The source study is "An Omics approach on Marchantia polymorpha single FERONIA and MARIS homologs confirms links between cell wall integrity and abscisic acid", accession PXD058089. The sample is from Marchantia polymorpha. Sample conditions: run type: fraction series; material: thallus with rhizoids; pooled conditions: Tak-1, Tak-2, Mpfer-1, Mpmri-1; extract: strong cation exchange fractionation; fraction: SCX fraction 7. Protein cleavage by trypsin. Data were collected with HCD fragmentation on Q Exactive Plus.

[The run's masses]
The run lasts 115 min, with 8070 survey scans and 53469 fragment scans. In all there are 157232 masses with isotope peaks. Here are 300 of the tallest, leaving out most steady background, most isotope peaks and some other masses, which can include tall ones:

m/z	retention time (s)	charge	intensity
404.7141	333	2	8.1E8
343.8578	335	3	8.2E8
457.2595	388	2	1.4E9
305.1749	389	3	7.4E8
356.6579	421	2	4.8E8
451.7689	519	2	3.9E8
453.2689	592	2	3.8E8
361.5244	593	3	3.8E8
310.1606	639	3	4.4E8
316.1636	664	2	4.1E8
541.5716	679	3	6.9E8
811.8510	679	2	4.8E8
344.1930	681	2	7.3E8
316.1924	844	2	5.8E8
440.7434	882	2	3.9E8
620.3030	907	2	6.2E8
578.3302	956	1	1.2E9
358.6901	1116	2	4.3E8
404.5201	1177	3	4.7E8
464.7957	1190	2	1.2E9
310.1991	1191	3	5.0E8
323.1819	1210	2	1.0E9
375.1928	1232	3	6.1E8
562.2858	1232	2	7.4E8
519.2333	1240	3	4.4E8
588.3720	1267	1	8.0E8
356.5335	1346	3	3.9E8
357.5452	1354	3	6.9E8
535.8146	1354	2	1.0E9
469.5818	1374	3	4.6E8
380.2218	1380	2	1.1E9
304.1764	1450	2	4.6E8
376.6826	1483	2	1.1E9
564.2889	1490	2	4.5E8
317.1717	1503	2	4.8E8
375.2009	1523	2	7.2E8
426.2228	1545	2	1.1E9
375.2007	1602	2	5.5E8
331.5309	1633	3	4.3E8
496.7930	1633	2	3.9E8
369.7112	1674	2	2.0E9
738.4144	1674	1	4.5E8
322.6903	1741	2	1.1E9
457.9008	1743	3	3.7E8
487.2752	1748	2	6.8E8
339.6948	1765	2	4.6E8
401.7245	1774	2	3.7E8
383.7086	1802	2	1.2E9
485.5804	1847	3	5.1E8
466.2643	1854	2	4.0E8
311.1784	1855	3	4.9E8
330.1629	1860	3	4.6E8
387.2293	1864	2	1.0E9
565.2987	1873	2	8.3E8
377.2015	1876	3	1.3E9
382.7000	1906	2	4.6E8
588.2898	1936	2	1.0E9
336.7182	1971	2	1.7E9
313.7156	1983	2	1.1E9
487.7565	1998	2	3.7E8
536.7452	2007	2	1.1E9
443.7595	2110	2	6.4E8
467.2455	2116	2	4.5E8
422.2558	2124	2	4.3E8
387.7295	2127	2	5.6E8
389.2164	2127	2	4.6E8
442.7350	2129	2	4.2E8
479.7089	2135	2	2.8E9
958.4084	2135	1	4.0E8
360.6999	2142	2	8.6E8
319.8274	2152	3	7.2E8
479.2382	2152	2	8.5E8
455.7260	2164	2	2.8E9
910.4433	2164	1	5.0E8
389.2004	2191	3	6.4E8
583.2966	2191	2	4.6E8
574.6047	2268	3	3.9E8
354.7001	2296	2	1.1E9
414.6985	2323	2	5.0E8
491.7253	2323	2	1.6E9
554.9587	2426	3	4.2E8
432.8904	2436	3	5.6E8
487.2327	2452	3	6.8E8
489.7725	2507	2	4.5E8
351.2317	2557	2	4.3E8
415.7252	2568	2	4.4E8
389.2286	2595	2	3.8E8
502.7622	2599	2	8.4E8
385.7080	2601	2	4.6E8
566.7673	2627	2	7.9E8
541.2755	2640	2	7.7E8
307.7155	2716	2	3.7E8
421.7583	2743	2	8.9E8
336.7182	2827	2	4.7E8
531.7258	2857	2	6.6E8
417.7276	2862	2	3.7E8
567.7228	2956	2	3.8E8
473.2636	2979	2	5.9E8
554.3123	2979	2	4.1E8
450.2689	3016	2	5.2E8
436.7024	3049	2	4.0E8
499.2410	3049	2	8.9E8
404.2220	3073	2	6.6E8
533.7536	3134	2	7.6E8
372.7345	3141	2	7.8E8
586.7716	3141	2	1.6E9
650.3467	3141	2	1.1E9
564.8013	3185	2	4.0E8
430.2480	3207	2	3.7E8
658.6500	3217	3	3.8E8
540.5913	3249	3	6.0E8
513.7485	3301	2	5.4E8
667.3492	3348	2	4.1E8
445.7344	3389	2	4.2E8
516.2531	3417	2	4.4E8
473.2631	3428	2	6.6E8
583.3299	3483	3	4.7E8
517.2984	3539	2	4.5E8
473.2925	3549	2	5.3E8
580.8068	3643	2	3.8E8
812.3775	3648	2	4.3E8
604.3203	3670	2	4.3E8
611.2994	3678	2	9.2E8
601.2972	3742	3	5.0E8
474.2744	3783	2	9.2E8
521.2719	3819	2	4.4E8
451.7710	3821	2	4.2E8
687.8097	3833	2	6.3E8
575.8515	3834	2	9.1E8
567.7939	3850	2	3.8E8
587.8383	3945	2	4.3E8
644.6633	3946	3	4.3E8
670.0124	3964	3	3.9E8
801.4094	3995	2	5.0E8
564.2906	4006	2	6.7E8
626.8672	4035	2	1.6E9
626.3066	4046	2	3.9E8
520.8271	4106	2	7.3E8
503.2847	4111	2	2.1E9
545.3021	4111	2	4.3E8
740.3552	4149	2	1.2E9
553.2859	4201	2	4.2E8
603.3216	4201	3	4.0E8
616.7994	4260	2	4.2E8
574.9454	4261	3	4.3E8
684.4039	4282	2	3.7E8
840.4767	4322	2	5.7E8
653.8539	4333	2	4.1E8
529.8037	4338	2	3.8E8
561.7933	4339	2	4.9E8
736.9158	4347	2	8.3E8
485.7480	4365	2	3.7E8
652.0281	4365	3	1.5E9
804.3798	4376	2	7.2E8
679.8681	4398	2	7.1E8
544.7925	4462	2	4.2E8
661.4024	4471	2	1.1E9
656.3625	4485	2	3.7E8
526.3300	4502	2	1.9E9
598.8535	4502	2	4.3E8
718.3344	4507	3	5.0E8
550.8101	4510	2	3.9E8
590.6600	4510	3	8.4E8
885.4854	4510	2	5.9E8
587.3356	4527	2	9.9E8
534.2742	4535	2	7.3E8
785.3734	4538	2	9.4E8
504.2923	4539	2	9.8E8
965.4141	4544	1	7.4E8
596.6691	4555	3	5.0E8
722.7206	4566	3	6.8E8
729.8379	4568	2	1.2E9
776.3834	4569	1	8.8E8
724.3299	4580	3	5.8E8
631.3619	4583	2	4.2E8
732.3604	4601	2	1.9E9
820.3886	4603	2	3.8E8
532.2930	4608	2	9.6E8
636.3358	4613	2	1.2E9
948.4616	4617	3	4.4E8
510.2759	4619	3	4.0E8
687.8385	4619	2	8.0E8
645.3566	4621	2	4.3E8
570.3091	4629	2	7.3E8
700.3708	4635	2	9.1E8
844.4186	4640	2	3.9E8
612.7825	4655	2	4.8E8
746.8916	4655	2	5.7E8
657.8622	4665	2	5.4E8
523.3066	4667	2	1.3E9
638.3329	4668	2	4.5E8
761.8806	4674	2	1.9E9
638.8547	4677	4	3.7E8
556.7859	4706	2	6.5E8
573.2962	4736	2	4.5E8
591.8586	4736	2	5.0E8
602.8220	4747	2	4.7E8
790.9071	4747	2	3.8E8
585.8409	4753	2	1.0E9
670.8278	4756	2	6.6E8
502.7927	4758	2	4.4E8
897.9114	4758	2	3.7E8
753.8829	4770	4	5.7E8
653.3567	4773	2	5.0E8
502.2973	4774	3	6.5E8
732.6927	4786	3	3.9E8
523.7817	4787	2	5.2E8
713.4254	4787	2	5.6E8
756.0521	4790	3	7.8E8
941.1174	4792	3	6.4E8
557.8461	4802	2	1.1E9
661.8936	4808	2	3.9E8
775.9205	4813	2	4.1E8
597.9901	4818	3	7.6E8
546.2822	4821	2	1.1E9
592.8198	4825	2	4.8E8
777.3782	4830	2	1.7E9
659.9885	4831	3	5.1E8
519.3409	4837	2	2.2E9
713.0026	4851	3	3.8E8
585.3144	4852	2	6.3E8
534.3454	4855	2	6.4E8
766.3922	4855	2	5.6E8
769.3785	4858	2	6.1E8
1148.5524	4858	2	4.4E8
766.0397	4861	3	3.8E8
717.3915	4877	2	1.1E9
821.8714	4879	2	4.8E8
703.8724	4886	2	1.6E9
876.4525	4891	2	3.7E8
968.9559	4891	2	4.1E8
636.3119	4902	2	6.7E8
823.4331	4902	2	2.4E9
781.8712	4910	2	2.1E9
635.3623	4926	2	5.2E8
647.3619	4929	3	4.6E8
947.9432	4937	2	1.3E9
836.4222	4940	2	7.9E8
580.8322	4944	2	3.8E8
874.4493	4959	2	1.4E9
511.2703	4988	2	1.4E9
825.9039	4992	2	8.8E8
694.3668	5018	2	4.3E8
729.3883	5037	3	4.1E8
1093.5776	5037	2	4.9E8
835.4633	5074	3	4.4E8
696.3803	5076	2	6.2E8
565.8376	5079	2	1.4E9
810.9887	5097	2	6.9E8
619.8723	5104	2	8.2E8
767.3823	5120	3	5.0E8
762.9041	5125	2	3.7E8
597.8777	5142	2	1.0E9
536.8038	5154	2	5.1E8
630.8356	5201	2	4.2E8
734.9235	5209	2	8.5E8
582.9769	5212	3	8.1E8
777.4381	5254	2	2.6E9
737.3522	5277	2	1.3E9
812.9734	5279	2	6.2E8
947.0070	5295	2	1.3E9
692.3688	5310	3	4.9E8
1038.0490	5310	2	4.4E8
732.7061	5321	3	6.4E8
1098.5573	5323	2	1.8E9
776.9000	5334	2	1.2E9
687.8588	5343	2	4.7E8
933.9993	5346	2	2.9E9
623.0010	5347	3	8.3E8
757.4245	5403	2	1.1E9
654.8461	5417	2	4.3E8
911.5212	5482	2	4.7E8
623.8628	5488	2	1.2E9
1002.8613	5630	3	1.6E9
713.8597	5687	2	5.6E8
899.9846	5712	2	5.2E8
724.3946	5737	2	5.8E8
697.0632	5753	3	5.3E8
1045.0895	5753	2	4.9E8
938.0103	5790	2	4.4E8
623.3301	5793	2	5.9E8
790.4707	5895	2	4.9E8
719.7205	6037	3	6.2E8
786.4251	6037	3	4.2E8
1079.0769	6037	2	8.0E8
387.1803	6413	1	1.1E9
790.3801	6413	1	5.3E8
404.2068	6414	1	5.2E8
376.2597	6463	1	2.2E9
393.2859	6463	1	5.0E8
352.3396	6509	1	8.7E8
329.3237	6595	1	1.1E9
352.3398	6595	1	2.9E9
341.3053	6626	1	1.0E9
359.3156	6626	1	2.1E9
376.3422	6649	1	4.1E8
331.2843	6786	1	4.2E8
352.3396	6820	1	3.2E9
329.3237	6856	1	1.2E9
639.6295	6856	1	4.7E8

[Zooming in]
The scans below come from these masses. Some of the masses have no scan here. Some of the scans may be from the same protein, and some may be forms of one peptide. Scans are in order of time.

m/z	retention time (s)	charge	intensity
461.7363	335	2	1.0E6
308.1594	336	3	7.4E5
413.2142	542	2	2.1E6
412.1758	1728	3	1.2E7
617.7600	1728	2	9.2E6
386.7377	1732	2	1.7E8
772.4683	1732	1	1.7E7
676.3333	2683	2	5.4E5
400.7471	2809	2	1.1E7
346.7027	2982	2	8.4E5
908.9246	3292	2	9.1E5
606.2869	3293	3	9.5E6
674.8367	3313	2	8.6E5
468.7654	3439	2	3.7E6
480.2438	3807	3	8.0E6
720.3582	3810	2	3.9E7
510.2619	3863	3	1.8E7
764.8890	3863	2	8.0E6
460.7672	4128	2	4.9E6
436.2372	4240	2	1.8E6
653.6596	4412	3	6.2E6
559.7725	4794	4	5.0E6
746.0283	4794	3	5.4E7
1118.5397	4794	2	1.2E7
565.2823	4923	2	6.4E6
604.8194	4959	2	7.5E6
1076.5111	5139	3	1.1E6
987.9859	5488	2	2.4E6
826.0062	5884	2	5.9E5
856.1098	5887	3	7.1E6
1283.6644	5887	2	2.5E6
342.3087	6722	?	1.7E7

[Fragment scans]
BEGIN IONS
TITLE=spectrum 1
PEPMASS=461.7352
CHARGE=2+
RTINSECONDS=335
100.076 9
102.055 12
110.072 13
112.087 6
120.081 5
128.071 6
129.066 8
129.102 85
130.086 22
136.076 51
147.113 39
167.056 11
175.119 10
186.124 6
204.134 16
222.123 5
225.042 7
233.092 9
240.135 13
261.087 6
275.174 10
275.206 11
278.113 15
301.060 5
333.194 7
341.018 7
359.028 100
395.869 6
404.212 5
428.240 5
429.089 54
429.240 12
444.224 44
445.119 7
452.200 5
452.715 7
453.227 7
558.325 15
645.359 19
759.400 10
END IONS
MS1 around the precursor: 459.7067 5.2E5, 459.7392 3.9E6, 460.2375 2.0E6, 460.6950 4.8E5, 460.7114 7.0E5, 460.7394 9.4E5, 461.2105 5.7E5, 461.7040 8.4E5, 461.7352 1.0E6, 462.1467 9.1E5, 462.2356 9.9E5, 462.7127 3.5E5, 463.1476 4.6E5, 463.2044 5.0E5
What each peak is:
y1-18	129.102
Y immonium	136.076
y1	147.113
y1-17	130.086
y6	645.359
b2	278.113
y5	558.325
y2	275.206
y7	759.400
b2-17	261.087
Ranking:
1) YNSPADKK	90%
Protein: Spindle and kinetochore-associated protein 3 (Mp_6g19880, A0AAF6BTZ0)

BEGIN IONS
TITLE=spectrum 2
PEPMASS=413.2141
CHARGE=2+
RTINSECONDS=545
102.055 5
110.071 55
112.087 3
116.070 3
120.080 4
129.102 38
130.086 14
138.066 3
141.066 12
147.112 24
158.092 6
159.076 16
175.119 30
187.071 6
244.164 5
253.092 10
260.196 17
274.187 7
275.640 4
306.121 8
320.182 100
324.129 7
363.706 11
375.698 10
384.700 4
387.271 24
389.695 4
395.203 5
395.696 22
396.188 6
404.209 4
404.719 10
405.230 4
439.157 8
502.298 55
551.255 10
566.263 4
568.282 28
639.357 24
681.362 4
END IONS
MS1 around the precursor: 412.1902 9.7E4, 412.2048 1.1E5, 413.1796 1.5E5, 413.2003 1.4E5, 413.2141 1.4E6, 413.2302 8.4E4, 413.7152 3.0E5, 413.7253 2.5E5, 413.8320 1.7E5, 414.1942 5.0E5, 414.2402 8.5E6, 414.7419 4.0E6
What each peak is:
y5^2	320.182
y4	502.298
H immonium	110.071
y1	175.119
y5	639.357
y3	387.271
a2	159.076
y6-18^2	375.698
internal HD	253.092
b3-18	306.121
b4	439.157
y2	274.187
b3	324.129
b2	187.071
y1-17	158.092
E immonium	102.055
precursor-18^2	404.209
y6^2	384.700
R-17 immonium	112.087
Ranking:
1) GEHDIVR	99%
Protein: Alkaline/neutral invertase (AXG93_3960s1420, A0A176VIV6)

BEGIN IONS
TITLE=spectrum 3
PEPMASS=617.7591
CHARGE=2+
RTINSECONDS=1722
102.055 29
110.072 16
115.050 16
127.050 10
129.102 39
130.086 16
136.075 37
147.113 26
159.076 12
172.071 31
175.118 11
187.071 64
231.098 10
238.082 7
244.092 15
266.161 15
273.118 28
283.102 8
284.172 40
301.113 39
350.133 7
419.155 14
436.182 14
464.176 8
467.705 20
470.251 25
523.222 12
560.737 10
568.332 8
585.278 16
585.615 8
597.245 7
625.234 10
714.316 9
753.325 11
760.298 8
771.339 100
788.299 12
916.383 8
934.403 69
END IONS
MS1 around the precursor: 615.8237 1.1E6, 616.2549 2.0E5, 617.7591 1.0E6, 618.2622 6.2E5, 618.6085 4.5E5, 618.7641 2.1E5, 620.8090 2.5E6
What each peak is:
y6	771.339
y7	934.403
internal GE	187.071
y2	284.172
y1-18	129.102
b4	301.113
Y immonium	136.075
b3	172.071
E immonium	102.055
a4	273.118
y1	147.113
y3	470.251
y7^2	467.705
y1-17	130.086
b2	115.050
y4	585.278
H immonium	110.072
internal GGE	244.092
y2-18	266.161
a5	436.182
y8-18^2	523.222
internal GE-28	159.076
y6-18	753.325
y9^2	560.737
y5	714.316
b4-18	283.102
b5	464.176
internal GEY	350.133
Ranking:
1) GGGEYGEDWHK	99%
Protein: Prolyl endopeptidase (Mp_7g08530, A0AAF6BXG0)

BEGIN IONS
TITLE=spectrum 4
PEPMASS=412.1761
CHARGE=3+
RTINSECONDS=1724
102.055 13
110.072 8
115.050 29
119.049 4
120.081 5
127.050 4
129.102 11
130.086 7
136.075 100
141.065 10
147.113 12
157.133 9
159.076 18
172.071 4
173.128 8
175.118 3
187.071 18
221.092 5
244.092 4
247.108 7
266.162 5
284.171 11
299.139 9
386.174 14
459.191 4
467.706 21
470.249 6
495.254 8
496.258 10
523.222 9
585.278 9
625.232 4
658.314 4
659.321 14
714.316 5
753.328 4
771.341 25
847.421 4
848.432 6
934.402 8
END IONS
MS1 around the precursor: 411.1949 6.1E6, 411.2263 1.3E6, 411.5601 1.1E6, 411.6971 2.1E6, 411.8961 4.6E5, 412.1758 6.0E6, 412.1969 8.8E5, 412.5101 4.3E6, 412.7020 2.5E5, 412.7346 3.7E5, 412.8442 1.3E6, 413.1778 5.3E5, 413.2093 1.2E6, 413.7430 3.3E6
Same neutral mass as scan 3, in a different charge state and at about the same time. Shared peaks include scan 3's y1, y2, y3, y4, y5, y6, y7 and y7^2.
What each peak is:
Y immonium	136.075
b2	115.050
y6	771.341
y7^2	467.706
internal GE	187.071
internal GE-28	159.076
y6^2	386.174
E immonium	102.055
y1	147.113
y2	284.171
y1-18	129.102
y8-18^2	523.222
y4	585.278
H immonium	110.072
y7	934.402
y1-17	130.086
y3	470.249
internal YG	221.092
y2-18	266.162
y5	714.316
y6-18	753.328
internal GGE	244.092
b3	172.071
y7-17^2	459.191
Ranking:
1) GGGEYGEDWHK	99%
Protein: Prolyl endopeptidase (Mp_7g08530, A0AAF6BXG0)

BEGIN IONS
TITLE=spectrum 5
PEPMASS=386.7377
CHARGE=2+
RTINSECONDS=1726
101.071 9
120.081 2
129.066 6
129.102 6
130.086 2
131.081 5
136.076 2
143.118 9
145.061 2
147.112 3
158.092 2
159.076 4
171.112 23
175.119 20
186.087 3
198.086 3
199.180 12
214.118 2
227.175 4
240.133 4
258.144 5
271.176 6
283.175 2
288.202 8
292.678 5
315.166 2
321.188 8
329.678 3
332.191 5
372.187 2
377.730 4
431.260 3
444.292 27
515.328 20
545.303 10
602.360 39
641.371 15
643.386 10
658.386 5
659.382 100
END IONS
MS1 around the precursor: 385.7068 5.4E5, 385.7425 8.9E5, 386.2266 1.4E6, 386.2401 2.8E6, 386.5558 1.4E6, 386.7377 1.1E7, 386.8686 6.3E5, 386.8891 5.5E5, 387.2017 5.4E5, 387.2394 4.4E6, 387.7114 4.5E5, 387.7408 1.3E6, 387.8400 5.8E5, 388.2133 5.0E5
What each peak is:
y7	659.382
y6	602.360
y4	444.292
b2	171.112
y1	175.119
y5	515.328
y7-18	641.371
internal AG-28	101.071
a2	143.118
y7-18^2	321.188
y2	288.202
y2-17	271.176
internal AG	129.066
y6-18^2	292.678
b3	258.144
internal SA-28	131.081
b3-18	240.133
precursor-18^2	377.730
internal SA	159.076
internal GS	145.061
y1-17	158.092
internal SAGV	315.166
Ranking:
1) IGSAGVIR	99%
Protein: Small ribosomal subunit protein uS7 domain-containing protein (AXG93_1550s1160, A0A176WQ19)

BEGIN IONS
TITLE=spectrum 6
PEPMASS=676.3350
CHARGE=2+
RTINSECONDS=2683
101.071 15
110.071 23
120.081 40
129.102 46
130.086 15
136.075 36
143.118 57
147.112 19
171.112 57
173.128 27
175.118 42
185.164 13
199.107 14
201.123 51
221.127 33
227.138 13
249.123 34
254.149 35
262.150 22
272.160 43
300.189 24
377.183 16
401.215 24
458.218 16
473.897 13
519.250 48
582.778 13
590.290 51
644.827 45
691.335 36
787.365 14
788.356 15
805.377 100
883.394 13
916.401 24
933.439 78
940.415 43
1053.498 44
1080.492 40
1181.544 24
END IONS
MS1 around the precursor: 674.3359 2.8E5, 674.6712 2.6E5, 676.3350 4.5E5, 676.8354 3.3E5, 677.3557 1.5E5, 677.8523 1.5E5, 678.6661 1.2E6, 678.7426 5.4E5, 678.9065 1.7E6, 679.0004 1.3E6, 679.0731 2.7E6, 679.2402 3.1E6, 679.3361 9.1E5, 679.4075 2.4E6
What each peak is:
y8	805.377
y9	933.439
b2	171.112
a2	143.118
y6	590.290
y5	519.250
b3	272.160
y1	175.118
F immonium	120.081
y7	691.335
b3-18	254.149
internal TF	249.123
internal TF-28	221.127
y11	1181.544
y9-17	916.401
b4-18	401.215
y2	262.150
y9-18^2	458.218
internal TFQ	377.183
Q immonium	101.071
y8-17	788.356
y8-18	787.365
Ranking:
1) GITFQNTAGAESR	99%
Protein: Pectinesterase (AXG93_4295s2050, A0A176WAU6)

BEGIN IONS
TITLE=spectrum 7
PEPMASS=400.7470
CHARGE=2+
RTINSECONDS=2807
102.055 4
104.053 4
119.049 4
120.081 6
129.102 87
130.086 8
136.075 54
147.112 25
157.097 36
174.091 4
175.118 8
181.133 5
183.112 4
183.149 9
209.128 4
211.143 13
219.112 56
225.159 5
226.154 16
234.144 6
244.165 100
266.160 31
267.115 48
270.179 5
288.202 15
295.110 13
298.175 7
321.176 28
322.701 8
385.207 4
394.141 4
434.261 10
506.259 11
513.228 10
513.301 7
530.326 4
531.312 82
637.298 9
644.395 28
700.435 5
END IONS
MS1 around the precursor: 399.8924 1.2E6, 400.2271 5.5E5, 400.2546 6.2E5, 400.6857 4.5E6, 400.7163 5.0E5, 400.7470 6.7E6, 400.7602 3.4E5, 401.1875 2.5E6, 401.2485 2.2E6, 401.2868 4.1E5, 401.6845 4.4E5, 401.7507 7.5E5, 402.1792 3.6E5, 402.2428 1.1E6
What each peak is:
a2	129.102
y5	531.312
b2	157.097
y5^2	266.160
y3	321.176
y6	644.395
y1	147.112
internal LP	211.143
y4	434.261
internal LP-28	183.149
y6^2	322.701
y1-17	130.086
y5-18	513.301
internal PLS	298.175
y2	234.144
b3	270.179
internal PLSS	385.207
Ranking:
1) GVLPLSSK	99%
Protein: Alkaline/neutral invertase (AXG93_3960s1420, A0A176VIV6)

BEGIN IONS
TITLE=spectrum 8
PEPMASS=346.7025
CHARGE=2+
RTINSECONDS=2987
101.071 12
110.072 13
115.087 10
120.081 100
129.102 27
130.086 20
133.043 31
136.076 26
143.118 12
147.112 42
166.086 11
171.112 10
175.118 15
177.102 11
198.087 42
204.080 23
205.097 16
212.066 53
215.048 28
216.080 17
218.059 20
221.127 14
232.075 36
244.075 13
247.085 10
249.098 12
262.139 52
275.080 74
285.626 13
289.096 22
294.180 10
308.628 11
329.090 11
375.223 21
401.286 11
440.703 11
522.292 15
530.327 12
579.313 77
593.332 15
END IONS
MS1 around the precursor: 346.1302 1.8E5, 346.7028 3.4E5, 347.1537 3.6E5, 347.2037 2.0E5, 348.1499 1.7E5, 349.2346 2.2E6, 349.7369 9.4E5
What each peak is: -
Ranking: none found

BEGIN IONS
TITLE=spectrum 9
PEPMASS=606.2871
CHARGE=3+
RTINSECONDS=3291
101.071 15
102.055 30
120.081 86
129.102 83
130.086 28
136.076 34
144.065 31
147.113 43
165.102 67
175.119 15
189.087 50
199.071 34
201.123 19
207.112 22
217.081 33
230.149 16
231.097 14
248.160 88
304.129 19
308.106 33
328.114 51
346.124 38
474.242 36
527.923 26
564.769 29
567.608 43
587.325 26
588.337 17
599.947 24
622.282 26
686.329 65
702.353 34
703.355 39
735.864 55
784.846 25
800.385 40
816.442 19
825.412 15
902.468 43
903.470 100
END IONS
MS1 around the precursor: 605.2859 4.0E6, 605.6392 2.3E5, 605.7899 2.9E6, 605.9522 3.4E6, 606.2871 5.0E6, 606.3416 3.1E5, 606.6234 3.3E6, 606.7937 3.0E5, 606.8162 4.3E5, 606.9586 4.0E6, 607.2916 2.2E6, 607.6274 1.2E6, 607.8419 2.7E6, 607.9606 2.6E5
What each peak is:
y2	248.160
F immonium	120.081
y1-18	129.102
y11^2	686.329
y12^2	735.864
b3-18	328.114
a2	189.087
y1	147.113
y14^3	567.608
y13^2	800.385
b3	346.124
b2-18	199.071
b2	217.081
E immonium	102.055
y9^2	564.769
y1-17	130.086
y10^2	622.282
b13^2	784.846
precursor-18^3	599.947
y2-18	230.149
internal TE	231.097
Ranking:
1) DTEVKDFDRDAFETK via the M+1 peak	99%
Protein: Prolyl endopeptidase (Mp_7g08530, A0AAF6BXG0)

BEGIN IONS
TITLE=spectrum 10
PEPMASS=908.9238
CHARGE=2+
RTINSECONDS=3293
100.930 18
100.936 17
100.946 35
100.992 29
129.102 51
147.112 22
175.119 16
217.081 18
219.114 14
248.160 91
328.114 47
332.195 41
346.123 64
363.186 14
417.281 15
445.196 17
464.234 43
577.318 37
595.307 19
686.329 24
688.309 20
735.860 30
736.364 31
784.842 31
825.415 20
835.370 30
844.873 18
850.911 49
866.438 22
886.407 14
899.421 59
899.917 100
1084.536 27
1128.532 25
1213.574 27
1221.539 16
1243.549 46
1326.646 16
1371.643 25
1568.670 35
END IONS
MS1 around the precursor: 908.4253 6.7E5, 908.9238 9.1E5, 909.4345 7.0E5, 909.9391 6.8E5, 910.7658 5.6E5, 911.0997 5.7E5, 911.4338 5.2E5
What each peak is:
precursor-17^2	899.917
y2	248.160
b3	346.123
precursor-18^2	899.421
y1-18	129.102
y14^2	850.911
b3-18	328.114
y10	1243.549
b13	1568.670
y12^2+i	736.364
b13^2	784.842
b7	835.370
y12^2	735.860
y9	1128.532
y11	1371.643
y11^2	686.329
y1	147.112
y7	866.438
b6	688.309
y5	595.307
b2	217.081
b4	445.196
b10	1221.539
internal AF	219.114
Ranking:
1) DTEVKDFDRDAFETK via the M+1 peak	99%
Protein: Prolyl endopeptidase (Mp_7g08530, A0AAF6BXG0)

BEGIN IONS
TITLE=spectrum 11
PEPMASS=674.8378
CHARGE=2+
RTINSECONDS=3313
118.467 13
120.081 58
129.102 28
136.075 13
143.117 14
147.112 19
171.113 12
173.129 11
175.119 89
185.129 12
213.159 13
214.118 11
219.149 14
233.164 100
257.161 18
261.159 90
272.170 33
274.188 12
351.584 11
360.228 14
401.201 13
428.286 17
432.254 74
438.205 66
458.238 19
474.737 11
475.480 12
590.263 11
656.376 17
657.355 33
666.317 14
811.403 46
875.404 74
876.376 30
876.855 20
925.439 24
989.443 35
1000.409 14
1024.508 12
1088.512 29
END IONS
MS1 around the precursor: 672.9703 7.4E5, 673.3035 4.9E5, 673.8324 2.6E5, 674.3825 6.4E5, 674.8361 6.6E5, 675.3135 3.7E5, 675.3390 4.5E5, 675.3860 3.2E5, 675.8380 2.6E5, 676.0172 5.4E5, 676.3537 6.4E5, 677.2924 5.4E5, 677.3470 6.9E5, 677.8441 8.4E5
What each peak is:
a2	233.164
b2	261.159
y1	175.119
y7	875.404
y7^2	438.205
F immonium	120.081
y7-64	811.403
y8	989.443
y9	1088.512
y2-17	257.161
b3	360.228
precursor-17^2	666.317
internal IV	213.159
y9-64	1024.508
y2	274.188
internal VN	214.118
Ranking:
1) FIVNPNM(ox)NEVR	85%
Protein: polyribonucleotide nucleotidyltransferase (AXG93_2035s1730, A0A176VPF2)

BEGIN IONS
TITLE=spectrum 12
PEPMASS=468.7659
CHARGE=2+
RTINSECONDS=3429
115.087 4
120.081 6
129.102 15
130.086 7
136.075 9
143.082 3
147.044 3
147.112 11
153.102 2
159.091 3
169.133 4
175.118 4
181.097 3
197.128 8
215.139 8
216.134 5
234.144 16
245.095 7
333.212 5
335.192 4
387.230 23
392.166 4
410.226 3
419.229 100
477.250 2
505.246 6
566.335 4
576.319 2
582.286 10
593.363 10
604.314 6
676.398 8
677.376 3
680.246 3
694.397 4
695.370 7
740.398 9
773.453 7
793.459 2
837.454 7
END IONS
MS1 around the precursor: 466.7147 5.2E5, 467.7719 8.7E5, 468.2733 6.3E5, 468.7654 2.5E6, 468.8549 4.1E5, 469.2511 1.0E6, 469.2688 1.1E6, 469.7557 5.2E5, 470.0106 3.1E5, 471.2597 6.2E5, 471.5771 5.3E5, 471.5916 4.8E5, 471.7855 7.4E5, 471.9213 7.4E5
What each peak is:
y7^2	419.229
y7-64^2	387.230
y2	234.144
y1-18	129.102
y1	147.112
y5	593.363
y6	740.398
y6-64	676.398
b2	197.128
y4-17^2	215.139
y7	837.454
y7-64	773.453
internal PM(ox)	245.095
y1-17	130.086
internal PM(ox)FI	505.246
F immonium	120.081
b5	604.314
y2-18	216.134
y3	333.212
a2	169.133
y7-18^2	410.226
a5	576.319
Ranking:
1) VPM(ox)FIVSK	99%
Protein: Prolyl endopeptidase (Mp_7g08530, A0AAF6BXG0)

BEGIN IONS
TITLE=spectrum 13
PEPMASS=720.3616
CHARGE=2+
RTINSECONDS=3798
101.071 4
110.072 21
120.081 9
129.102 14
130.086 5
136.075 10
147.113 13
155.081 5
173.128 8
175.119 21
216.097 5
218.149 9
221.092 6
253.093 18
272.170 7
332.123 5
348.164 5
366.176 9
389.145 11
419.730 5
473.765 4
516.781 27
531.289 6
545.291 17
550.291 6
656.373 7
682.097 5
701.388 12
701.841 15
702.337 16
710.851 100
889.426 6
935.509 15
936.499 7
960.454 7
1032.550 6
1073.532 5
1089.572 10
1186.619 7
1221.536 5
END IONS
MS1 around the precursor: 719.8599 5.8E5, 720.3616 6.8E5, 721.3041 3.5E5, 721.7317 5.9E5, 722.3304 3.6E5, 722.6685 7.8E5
What each peak is:
precursor-18^2	710.851
H immonium	110.072
b2	253.093
y1-18	129.102
y1	147.113
y2	218.149
b3	366.176
y10	960.454
y12	1186.619
b5	550.291
y9	889.426
b3-18	348.164
y1-17	130.086
y11	1073.532
Ranking:
1) HDLLAAELDGADAK via the M+1 peak	85%
Protein: BZIP domain-containing protein (Mp_3g00600, A0AAF6AVX9)

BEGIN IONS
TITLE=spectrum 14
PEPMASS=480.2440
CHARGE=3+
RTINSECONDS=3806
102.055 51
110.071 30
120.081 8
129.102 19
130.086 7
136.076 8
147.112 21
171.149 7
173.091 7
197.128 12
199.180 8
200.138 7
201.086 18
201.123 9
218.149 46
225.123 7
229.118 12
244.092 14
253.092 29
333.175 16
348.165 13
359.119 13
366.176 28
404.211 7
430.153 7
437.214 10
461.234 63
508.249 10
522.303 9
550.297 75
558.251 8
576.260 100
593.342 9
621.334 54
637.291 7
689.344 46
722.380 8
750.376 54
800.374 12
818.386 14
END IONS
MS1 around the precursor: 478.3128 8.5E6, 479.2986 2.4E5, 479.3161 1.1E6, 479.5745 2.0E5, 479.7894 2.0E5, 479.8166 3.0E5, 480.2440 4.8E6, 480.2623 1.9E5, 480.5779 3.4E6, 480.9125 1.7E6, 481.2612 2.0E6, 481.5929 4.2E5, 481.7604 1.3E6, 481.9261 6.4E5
What each peak is:
y6	576.260
b5	550.297
y5	461.234
b7	750.376
b6	621.334
E immonium	102.055
y2	218.149
y7	689.344
H immonium	110.071
b2	253.092
b3	366.176
y1	147.112
y1-18	129.102
internal AE	201.086
y3	333.175
y8	818.386
internal DGA	244.092
internal DGAD	359.119
b3-18	348.165
y8-18	800.374
internal DL	229.118
a5	522.303
a6	593.342
y2-17	201.123
y6-18	558.251
a7	722.380
y1-17	130.086
y4	404.211
internal AE-28	173.091
y2-18	200.138
Ranking:
1) HDLLAAELDGADAK	99%
Protein: BZIP domain-containing protein (Mp_3g00600, A0AAF6AVX9)

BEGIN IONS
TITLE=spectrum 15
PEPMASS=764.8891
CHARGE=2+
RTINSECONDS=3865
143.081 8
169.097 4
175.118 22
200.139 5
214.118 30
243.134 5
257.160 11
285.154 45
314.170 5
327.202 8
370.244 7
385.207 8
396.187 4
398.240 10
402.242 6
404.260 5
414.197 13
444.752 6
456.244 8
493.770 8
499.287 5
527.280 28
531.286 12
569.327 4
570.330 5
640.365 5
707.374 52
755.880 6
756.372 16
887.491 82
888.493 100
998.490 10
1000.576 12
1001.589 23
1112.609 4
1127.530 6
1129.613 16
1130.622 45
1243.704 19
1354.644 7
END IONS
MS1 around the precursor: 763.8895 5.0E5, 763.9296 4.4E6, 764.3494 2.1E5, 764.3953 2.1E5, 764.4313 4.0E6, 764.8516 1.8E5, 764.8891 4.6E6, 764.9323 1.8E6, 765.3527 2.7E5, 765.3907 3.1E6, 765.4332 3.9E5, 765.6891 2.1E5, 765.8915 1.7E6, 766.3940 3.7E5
What each peak is:
y12^2	707.374
y1	175.118
precursor-17^2	756.372
b4	414.197
y4	531.286
b9	998.490
y8^2	493.770
b12	1354.644
precursor-18^2	755.880
y3	402.242
b10	1127.530
internal EAL	314.170
b4-18	396.187
Ranking:
1) DALNEALRDEVQR	90%
Protein: BZIP domain-containing protein (Mp_3g00600, A0AAF6AVX9)

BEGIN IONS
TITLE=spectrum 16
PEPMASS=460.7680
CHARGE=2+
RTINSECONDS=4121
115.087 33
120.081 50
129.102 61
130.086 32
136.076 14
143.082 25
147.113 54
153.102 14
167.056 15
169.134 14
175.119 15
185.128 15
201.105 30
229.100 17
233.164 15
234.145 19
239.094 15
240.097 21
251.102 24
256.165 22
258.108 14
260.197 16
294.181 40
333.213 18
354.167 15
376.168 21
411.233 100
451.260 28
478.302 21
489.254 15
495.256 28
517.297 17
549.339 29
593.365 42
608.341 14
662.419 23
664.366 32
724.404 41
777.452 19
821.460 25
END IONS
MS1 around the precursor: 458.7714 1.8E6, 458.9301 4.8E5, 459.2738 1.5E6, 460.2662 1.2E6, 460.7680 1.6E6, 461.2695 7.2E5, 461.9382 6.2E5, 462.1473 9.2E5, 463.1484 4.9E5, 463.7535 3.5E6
Relative to scan 12, this peptide measures about 16.00 Da lighter. Shared peaks include that scan's y1, y2, y3 and y5. Shifted by that mass, divided by the ion's charge: that scan's y6 to 724.404, y7 to 821.460, y7^2 to 411.233.
What each peak is:
y7^2	411.233
y1-18	129.102
y1	147.113
F immonium	120.081
y5	593.365
y6	724.404
y1-17	130.086
y7	821.460
internal PMF	376.168
y2	234.145
y3	333.213
internal PMFI	489.254
a2	169.134
Ranking:
1) VPMFIVSK	98%
Protein: Prolyl endopeptidase (Mp_7g08530, A0AAF6BXG0)

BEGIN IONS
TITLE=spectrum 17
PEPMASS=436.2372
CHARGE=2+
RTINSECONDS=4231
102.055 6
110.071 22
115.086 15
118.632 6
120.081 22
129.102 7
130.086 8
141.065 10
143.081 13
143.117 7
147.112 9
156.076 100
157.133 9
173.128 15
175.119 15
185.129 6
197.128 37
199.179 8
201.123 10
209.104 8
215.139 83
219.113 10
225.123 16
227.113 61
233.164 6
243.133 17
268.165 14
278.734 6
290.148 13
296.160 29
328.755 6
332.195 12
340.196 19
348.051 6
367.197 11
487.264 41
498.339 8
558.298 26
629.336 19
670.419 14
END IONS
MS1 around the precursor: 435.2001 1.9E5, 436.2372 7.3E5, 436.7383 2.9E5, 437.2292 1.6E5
What each peak is: -
Ranking: none found

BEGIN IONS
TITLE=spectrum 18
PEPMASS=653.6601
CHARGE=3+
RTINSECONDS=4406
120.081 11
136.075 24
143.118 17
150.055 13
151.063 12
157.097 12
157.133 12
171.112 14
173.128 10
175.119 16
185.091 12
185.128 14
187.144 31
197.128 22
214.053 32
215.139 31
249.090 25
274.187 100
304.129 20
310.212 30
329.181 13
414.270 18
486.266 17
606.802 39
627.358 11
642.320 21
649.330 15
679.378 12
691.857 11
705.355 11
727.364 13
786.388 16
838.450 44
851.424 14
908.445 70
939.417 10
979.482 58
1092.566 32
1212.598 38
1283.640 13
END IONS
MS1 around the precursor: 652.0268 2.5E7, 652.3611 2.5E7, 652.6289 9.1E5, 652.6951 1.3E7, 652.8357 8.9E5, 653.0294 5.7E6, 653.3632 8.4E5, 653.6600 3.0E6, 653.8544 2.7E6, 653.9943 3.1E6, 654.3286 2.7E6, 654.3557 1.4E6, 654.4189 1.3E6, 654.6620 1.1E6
What each peak is:
y2	274.187
y10^2	606.802
y10	1212.598
b2	249.090
Y immonium	136.075
y11^2	642.320
y4	486.266
y1	175.119
y6	786.388
y5	649.330
y11	1283.640
internal GSLA	329.181
b2-64	185.091
y12^2	691.857
Ranking:
1) TM(ox)GSLAVAPESLHYPDVR	99%
Protein: Prolyl endopeptidase (Mp_7g08530, A0AAF6BXG0)

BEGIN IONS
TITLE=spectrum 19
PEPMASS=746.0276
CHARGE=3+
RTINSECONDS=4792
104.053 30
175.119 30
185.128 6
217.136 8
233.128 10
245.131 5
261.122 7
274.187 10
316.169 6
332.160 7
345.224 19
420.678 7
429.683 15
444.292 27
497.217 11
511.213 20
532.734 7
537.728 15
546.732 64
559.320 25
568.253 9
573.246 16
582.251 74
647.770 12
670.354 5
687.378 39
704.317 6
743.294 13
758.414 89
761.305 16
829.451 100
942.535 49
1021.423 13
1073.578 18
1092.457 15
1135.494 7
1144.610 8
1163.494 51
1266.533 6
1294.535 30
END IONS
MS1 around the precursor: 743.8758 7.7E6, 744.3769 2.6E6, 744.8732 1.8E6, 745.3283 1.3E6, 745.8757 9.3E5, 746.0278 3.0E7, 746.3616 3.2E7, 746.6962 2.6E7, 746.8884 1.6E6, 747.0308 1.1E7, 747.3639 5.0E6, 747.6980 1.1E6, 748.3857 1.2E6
What each peak is:
y8	829.451
y7	758.414
b11^2	582.251
b10^2	546.732
b11	1163.494
y9	942.535
y6	687.378
b12	1294.535
M immonium	104.053
y1	175.119
y4	444.292
y5	559.320
b9^2	511.213
y3	345.224
y10	1073.578
b7	761.305
b11-18^2	573.246
b10-18^2	537.728
b10	1092.457
b8^2	429.683
b7-18	743.294
b9	1021.423
b12^2	647.770
y2	274.187
internal PY-28	233.128
y11	1144.610
internal ML-28	217.136
a11	1135.494
b8-18^2	420.678
internal PY	261.122
internal PYA	332.160
b13^2	704.317
a12	1266.533
internal LA	185.128
internal AML	316.169
y6-17	670.354
internal ML	245.131
Ranking:
1) ADRDESSPYAAMLAAQDVAVR	99%
Protein: 40S ribosomal protein S14 (AXG93_2167s1260, A0A176W5Q9)

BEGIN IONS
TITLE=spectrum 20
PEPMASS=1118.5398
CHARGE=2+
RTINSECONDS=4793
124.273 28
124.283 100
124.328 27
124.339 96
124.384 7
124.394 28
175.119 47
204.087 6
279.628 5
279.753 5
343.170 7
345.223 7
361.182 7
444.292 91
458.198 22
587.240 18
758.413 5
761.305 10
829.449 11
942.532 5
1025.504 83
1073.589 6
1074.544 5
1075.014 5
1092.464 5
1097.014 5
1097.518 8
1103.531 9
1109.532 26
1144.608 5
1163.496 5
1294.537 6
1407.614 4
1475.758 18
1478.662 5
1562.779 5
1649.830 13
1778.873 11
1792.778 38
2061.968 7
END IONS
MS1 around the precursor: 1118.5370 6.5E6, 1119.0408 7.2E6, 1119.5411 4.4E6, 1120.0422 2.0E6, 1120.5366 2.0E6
Same neutral mass as scan 19, at another charge and at about the same time. Recurring here: that scan's y1, y3, y4, y7, y8, y9, y10 and y11.
What each peak is:
y4	444.292
y19^2	1025.504
y1	175.119
b17	1792.778
precursor-18^2	1109.532
b4	458.198
y14	1475.758
b5	587.240
y16	1649.830
y17	1778.873
y8	829.449
b7	761.305
b3	343.170
b20	2061.968
y3	345.223
y10	1073.589
b12	1294.537
y15	1562.779
y11	1144.608
b10	1092.464
y9	942.532
y7	758.413
b14	1478.662
b11	1163.496
b13	1407.614
Ranking:
1) ADRDESSPYAAMLAAQDVAVR	99%
Protein: 40S ribosomal protein S14 (AXG93_2167s1260, A0A176W5Q9)

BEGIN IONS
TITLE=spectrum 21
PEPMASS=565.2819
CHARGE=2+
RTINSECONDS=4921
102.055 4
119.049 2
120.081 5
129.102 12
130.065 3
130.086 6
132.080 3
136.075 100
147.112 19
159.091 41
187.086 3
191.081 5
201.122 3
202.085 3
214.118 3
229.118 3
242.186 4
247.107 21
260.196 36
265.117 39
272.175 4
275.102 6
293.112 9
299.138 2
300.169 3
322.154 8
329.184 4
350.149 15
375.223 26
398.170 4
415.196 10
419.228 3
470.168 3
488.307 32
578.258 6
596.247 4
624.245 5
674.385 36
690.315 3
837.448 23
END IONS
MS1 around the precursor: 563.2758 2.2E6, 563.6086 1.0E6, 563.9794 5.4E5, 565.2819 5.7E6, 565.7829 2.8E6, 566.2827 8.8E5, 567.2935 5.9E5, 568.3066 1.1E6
What each peak is:
Y immonium	136.075
W immonium	159.091
a2	265.117
y5	674.385
y2	260.196
y4	488.307
y3	375.223
y6	837.448
y1	147.112
internal YW	350.149
y1-18	129.102
internal WID	415.196
b2	293.112
internal YW-28	322.154
internal YWID	578.258
b2-18	275.102
y1-17	130.086
b4-18	624.245
internal WI-28	272.175
y5-17^2	329.184
a1	102.055
y2-18	242.186
y6^2	419.228
internal ID	229.118
internal ID-28	201.122
internal WI	300.169
Ranking:
1) EYYWIDLK	99%
Protein: Alkaline/neutral invertase (AXG93_3960s1420, A0A176VIV6)

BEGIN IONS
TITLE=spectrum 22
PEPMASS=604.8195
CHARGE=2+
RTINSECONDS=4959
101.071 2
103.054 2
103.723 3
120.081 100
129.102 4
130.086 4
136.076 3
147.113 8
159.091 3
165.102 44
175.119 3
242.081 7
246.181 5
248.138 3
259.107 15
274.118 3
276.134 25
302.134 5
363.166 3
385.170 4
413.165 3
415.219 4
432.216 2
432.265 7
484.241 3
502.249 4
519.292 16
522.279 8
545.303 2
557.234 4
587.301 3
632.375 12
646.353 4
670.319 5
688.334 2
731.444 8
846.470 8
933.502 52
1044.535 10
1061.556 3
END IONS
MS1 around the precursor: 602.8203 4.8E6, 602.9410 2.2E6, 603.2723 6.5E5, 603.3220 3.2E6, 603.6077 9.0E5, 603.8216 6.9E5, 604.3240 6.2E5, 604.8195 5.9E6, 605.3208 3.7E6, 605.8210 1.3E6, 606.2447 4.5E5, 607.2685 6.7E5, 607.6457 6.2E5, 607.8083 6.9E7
What each peak is:
F immonium	120.081
y8	933.502
b2	276.134
y4	519.292
b2-17	259.107
y5	632.375
y6	731.444
y1	147.113
y9-18^2	522.279
y7	846.470
y2	246.181
internal SDV	302.134
y1-17	130.086
y1-18	129.102
internal SDVL	415.219
W immonium	159.091
internal SW	274.118
y9	1061.556
a2	248.138
b3	363.166
Q immonium	101.071
Ranking:
1) FQSDVLSWVK	99%
Protein: Prolyl endopeptidase (Mp_7g08530, A0AAF6BXG0)

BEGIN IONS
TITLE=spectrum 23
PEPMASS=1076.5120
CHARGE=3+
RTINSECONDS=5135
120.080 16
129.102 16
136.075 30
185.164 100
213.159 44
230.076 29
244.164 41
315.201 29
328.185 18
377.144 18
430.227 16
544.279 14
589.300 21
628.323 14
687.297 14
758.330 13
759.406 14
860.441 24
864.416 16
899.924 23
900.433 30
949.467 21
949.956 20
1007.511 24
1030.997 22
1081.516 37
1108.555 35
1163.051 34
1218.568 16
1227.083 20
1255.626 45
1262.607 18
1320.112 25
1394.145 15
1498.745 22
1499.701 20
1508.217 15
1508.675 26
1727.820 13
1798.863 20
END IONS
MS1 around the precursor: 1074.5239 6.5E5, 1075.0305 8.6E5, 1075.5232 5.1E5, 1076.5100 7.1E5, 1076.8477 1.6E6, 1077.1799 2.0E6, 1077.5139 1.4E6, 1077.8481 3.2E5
What each peak is:
a2	185.164
y11	1255.626
b2	213.159
y2	244.164
y20^2	1081.516
y10	1108.555
y21^2	1163.051
y17^2+i	900.433
Y immonium	136.075
y3	315.201
internal DN	230.076
y24^2	1320.112
y9	1007.511
y8	860.441
y17^2	899.924
y19^2	1030.997
y14	1498.745
y18^2	949.467
b5	589.300
y17	1798.863
y22^2	1227.083
y23^2	1262.607
b3	328.185
internal DNF	377.144
F immonium	120.080
y4	430.227
y22-17^2	1218.568
y1-18	129.102
y16^2	864.416
b6-17	687.297
y11^2	628.323
y7	759.406
b7-17	758.330
y16	1727.820
Ranking:
1) LVDNFDAQYTYVANDGSVFTFTSNKDAPK	99%
Protein: Prolyl endopeptidase (Mp_7g08530, A0AAF6BXG0)

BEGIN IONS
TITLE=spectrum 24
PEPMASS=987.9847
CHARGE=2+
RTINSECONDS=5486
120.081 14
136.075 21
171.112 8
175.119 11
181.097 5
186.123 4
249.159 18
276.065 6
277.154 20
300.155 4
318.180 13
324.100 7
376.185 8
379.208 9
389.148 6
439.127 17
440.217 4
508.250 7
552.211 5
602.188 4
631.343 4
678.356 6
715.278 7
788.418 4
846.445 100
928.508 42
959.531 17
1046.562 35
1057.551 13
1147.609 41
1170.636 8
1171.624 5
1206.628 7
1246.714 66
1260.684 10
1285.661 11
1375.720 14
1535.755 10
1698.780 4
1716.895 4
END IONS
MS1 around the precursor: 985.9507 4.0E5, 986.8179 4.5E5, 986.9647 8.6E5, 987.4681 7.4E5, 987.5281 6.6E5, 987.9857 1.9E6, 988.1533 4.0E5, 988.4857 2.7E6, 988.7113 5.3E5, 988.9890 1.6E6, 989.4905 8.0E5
What each peak is:
y8	846.445
y11	1147.609
y10	1046.562
Y immonium	136.075
b2	277.154
a2	249.159
internal YC(cam)D	439.127
y9	959.531
F immonium	120.081
y13	1375.720
y1	175.119
y14	1535.755
y12	1260.684
y3	379.208
internal GL	171.112
internal YC(cam)	324.100
y4	508.250
b5	715.278
internal C(cam)D	276.065
y6	678.356
internal C(cam)DL	389.148
internal YC(cam)DL	552.211
b3	440.217
internal YYC(cam)D	602.188
internal GLE	300.155
Ranking:
1) LYYC(cam)DLTSLPAGLEGFR	99%
Protein: Prolyl endopeptidase (Mp_7g08530, A0AAF6BXG0)

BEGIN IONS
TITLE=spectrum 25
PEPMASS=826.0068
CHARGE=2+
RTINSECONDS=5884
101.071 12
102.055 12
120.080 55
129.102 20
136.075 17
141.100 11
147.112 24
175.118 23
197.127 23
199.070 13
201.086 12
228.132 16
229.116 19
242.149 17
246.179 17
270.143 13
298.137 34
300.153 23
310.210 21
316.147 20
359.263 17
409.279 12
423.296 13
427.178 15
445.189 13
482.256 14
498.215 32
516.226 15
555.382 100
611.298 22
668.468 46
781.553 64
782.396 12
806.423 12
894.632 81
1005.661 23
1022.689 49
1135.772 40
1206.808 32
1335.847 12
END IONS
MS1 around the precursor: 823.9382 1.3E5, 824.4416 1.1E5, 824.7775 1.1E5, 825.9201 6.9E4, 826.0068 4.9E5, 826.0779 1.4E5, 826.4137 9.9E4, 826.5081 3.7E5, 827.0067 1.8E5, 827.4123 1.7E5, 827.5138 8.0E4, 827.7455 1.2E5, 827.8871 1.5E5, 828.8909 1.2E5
What each peak is:
y5	555.382
y8	894.632
y7	781.553
y9	1022.689
y6	668.468
y10	1135.772
b3-18	298.137
y11	1206.808
b5-18	498.215
y1	147.112
internal PV	197.127
internal VEA	300.153
y9-17	1005.661
b6-18	611.298
internal LPV	310.210
b3	316.147
y1-18	129.102
internal VE	229.116
internal LQ	242.149
y2	246.179
y3	359.263
b4-18	427.178
b5	516.226
b2-18	199.070
internal LLPV	423.296
b4	445.189
a1	102.055
y12	1335.847
internal EA	201.086
internal PVIV	409.279
Q immonium	101.071
Ranking:
1) ESVEALQLLLPVIVK	99%
Protein: Uncharacterized protein (AXG93_175s1000, A0A176W7G3)

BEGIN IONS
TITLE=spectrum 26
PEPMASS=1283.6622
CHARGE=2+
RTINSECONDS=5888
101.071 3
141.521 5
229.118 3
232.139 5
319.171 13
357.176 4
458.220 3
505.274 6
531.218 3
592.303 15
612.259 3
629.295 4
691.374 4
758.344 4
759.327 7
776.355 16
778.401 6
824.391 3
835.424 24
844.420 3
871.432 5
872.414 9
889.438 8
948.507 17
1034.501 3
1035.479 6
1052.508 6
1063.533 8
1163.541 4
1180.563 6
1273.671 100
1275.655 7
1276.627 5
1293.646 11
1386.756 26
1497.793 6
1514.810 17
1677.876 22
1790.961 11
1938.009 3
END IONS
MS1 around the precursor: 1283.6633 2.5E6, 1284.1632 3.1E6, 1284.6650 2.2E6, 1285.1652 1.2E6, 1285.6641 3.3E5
What each peak is:
y13	1273.671
y14	1386.756
y9	835.424
y16	1677.876
y10	948.507
y15	1514.810
b7	776.355
y6	592.303
y3	319.171
b11	1293.646
y17	1790.961
b8-17	872.414
y11	1063.533
b8	889.438
b7-17	759.327
y8	778.401
b9-17	1035.479
y5	505.274
b9	1052.508
y15-17	1497.793
b10	1180.563
b11-17	1276.627
b8-18	871.432
y2	232.139
b3	357.176
b10-17	1163.541
b7-18	758.344
y7	691.374
b9-18	1034.501
b2	229.118
b6-17	612.259
b4	458.220
Q immonium	101.071
Ranking:
1) DLQTGNFLYQLPLDIGSVSSVSGR	99%
Protein: Prolyl endopeptidase (Mp_7g08530, A0AAF6BXG0)

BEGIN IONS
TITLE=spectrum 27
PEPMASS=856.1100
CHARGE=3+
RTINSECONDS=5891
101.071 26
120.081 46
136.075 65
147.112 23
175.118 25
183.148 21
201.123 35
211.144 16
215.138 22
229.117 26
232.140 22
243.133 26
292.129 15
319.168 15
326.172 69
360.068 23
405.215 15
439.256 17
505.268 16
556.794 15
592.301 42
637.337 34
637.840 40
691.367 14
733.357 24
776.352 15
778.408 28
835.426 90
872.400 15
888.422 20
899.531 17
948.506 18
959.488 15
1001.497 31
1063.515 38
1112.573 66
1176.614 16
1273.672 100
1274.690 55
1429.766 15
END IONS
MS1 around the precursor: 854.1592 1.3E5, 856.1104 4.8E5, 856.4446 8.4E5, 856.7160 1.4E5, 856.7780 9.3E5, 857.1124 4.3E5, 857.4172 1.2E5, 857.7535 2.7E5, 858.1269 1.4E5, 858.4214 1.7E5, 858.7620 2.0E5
The same neutral mass as scan 26, in a different charge state and at about the same time. The peaks in common include scan 26's y3, y5, y6, y7, y8, y9, y10 and y13.
What each peak is:
y13	1273.672
y9	835.426
internal PLD	326.172
Y immonium	136.075
F immonium	120.081
y6	592.301
y13^2+i	637.840
a2	201.123
y13^2	637.337
y8	778.408
b2	229.117
Q immonium	101.071
y1	175.118
y2	232.140
internal LP-28	183.148
y10	948.506
internal LPLD	439.256
y12	1176.614
internal LP	211.144
y5	505.268
b7	776.352
b8-17	872.400
internal YQ	292.129
y3	319.168
y7	691.367
Ranking:
1) DLQTGNFLYQLPLDIGSVSSVSGR	99%
Protein: Prolyl endopeptidase (Mp_7g08530, A0AAF6BXG0)

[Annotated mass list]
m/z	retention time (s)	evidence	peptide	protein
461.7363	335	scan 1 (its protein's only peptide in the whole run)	YNSPADKK	Spindle and kinetochore-associated protein 3 (A0AAF6BTZ0) (rests on one peptide)
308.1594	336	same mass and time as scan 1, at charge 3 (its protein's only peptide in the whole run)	YNSPADKK	Spindle and kinetochore-associated protein 3 (A0AAF6BTZ0) (rests on one peptide)
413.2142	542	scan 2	GEHDIVR	Alkaline/neutral invertase (A0A176VIV6)
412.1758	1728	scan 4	GGGEYGEDWHK	Prolyl endopeptidase (A0AAF6BXG0)
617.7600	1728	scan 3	GGGEYGEDWHK	Prolyl endopeptidase (A0AAF6BXG0)
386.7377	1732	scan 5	IGSAGVIR	Small ribosomal subunit protein uS7 domain-containing protein (A0A176WQ19)
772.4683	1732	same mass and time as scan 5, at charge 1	IGSAGVIR	Small ribosomal subunit protein uS7 domain-containing protein (A0A176WQ19)
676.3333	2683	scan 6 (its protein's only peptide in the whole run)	GITFQNTAGAESR	Pectinesterase (A0A176WAU6) (rests on one peptide)
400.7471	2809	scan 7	GVLPLSSK	Alkaline/neutral invertase (A0A176VIV6)
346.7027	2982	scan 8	unlabelled	-
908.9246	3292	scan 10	DTEVKDFDRDAFETK via the M+1 peak	Prolyl endopeptidase (A0AAF6BXG0)
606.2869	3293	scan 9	DTEVKDFDRDAFETK via the M+1 peak	Prolyl endopeptidase (A0AAF6BXG0)
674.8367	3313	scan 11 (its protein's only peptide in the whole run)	FIVNPNM(ox)NEVR	polyribonucleotide nucleotidyltransferase (A0A176VPF2) (rests on one peptide)
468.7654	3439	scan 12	VPM(ox)FIVSK	Prolyl endopeptidase (A0AAF6BXG0)
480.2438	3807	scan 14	HDLLAAELDGADAK	BZIP domain-containing protein (A0AAF6AVX9)
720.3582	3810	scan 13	HDLLAAELDGADAK via the M+1 peak	BZIP domain-containing protein (A0AAF6AVX9)
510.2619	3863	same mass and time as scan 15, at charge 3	DALNEALRDEVQR	BZIP domain-containing protein (A0AAF6AVX9)
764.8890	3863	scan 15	DALNEALRDEVQR	BZIP domain-containing protein (A0AAF6AVX9)
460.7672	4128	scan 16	VPMFIVSK	Prolyl endopeptidase (A0AAF6BXG0)
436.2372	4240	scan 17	unlabelled	-
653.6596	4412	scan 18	TM(ox)GSLAVAPESLHYPDVR	Prolyl endopeptidase (A0AAF6BXG0)
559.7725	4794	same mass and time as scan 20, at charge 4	ADRDESSPYAAMLAAQDVAVR	40S ribosomal protein S14 (A0A176W5Q9)
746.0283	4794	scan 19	ADRDESSPYAAMLAAQDVAVR	40S ribosomal protein S14 (A0A176W5Q9)
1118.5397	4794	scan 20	ADRDESSPYAAMLAAQDVAVR	40S ribosomal protein S14 (A0A176W5Q9)
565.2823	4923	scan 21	EYYWIDLK	Alkaline/neutral invertase (A0A176VIV6)
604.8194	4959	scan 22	FQSDVLSWVK	Prolyl endopeptidase (A0AAF6BXG0)
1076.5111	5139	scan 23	LVDNFDAQYTYVANDGSVFTFTSNKDAPK	Prolyl endopeptidase (A0AAF6BXG0)
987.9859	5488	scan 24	LYYC(cam)DLTSLPAGLEGFR	Prolyl endopeptidase (A0AAF6BXG0)
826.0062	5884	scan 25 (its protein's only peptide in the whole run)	ESVEALQLLLPVIVK	Uncharacterized protein (A0A176W7G3) (rests on one peptide)
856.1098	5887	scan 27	DLQTGNFLYQLPLDIGSVSSVSGR	Prolyl endopeptidase (A0AAF6BXG0)
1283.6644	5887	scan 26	DLQTGNFLYQLPLDIGSVSSVSGR	Prolyl endopeptidase (A0AAF6BXG0)
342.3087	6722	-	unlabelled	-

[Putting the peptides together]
- Scans 2, 7 and 21: 3 peptides of Alkaline/neutral invertase (AXG93_3960s1420, A0A176VIV6). These scans cover residues 244-251, 312-318 and 495-502 of its 745 residues.
- Scans 3, 4, 9, 10, 12, 16, 18, 22, 23, 24, 26 and 27: 8 peptides of Prolyl endopeptidase (Mp_7g08530, A0AAF6BXG0). These scans cover residues 103-120, 273-282, 372-388, 399-427, 480-503, 539-553, 565-572 and 621-631 of its 834 residues.
- Scans 13, 14 and 15: 2 peptides of BZIP domain-containing protein (Mp_3g00600, A0AAF6AVX9). These scans cover residues 265-278 and 371-383 of its 465 residues.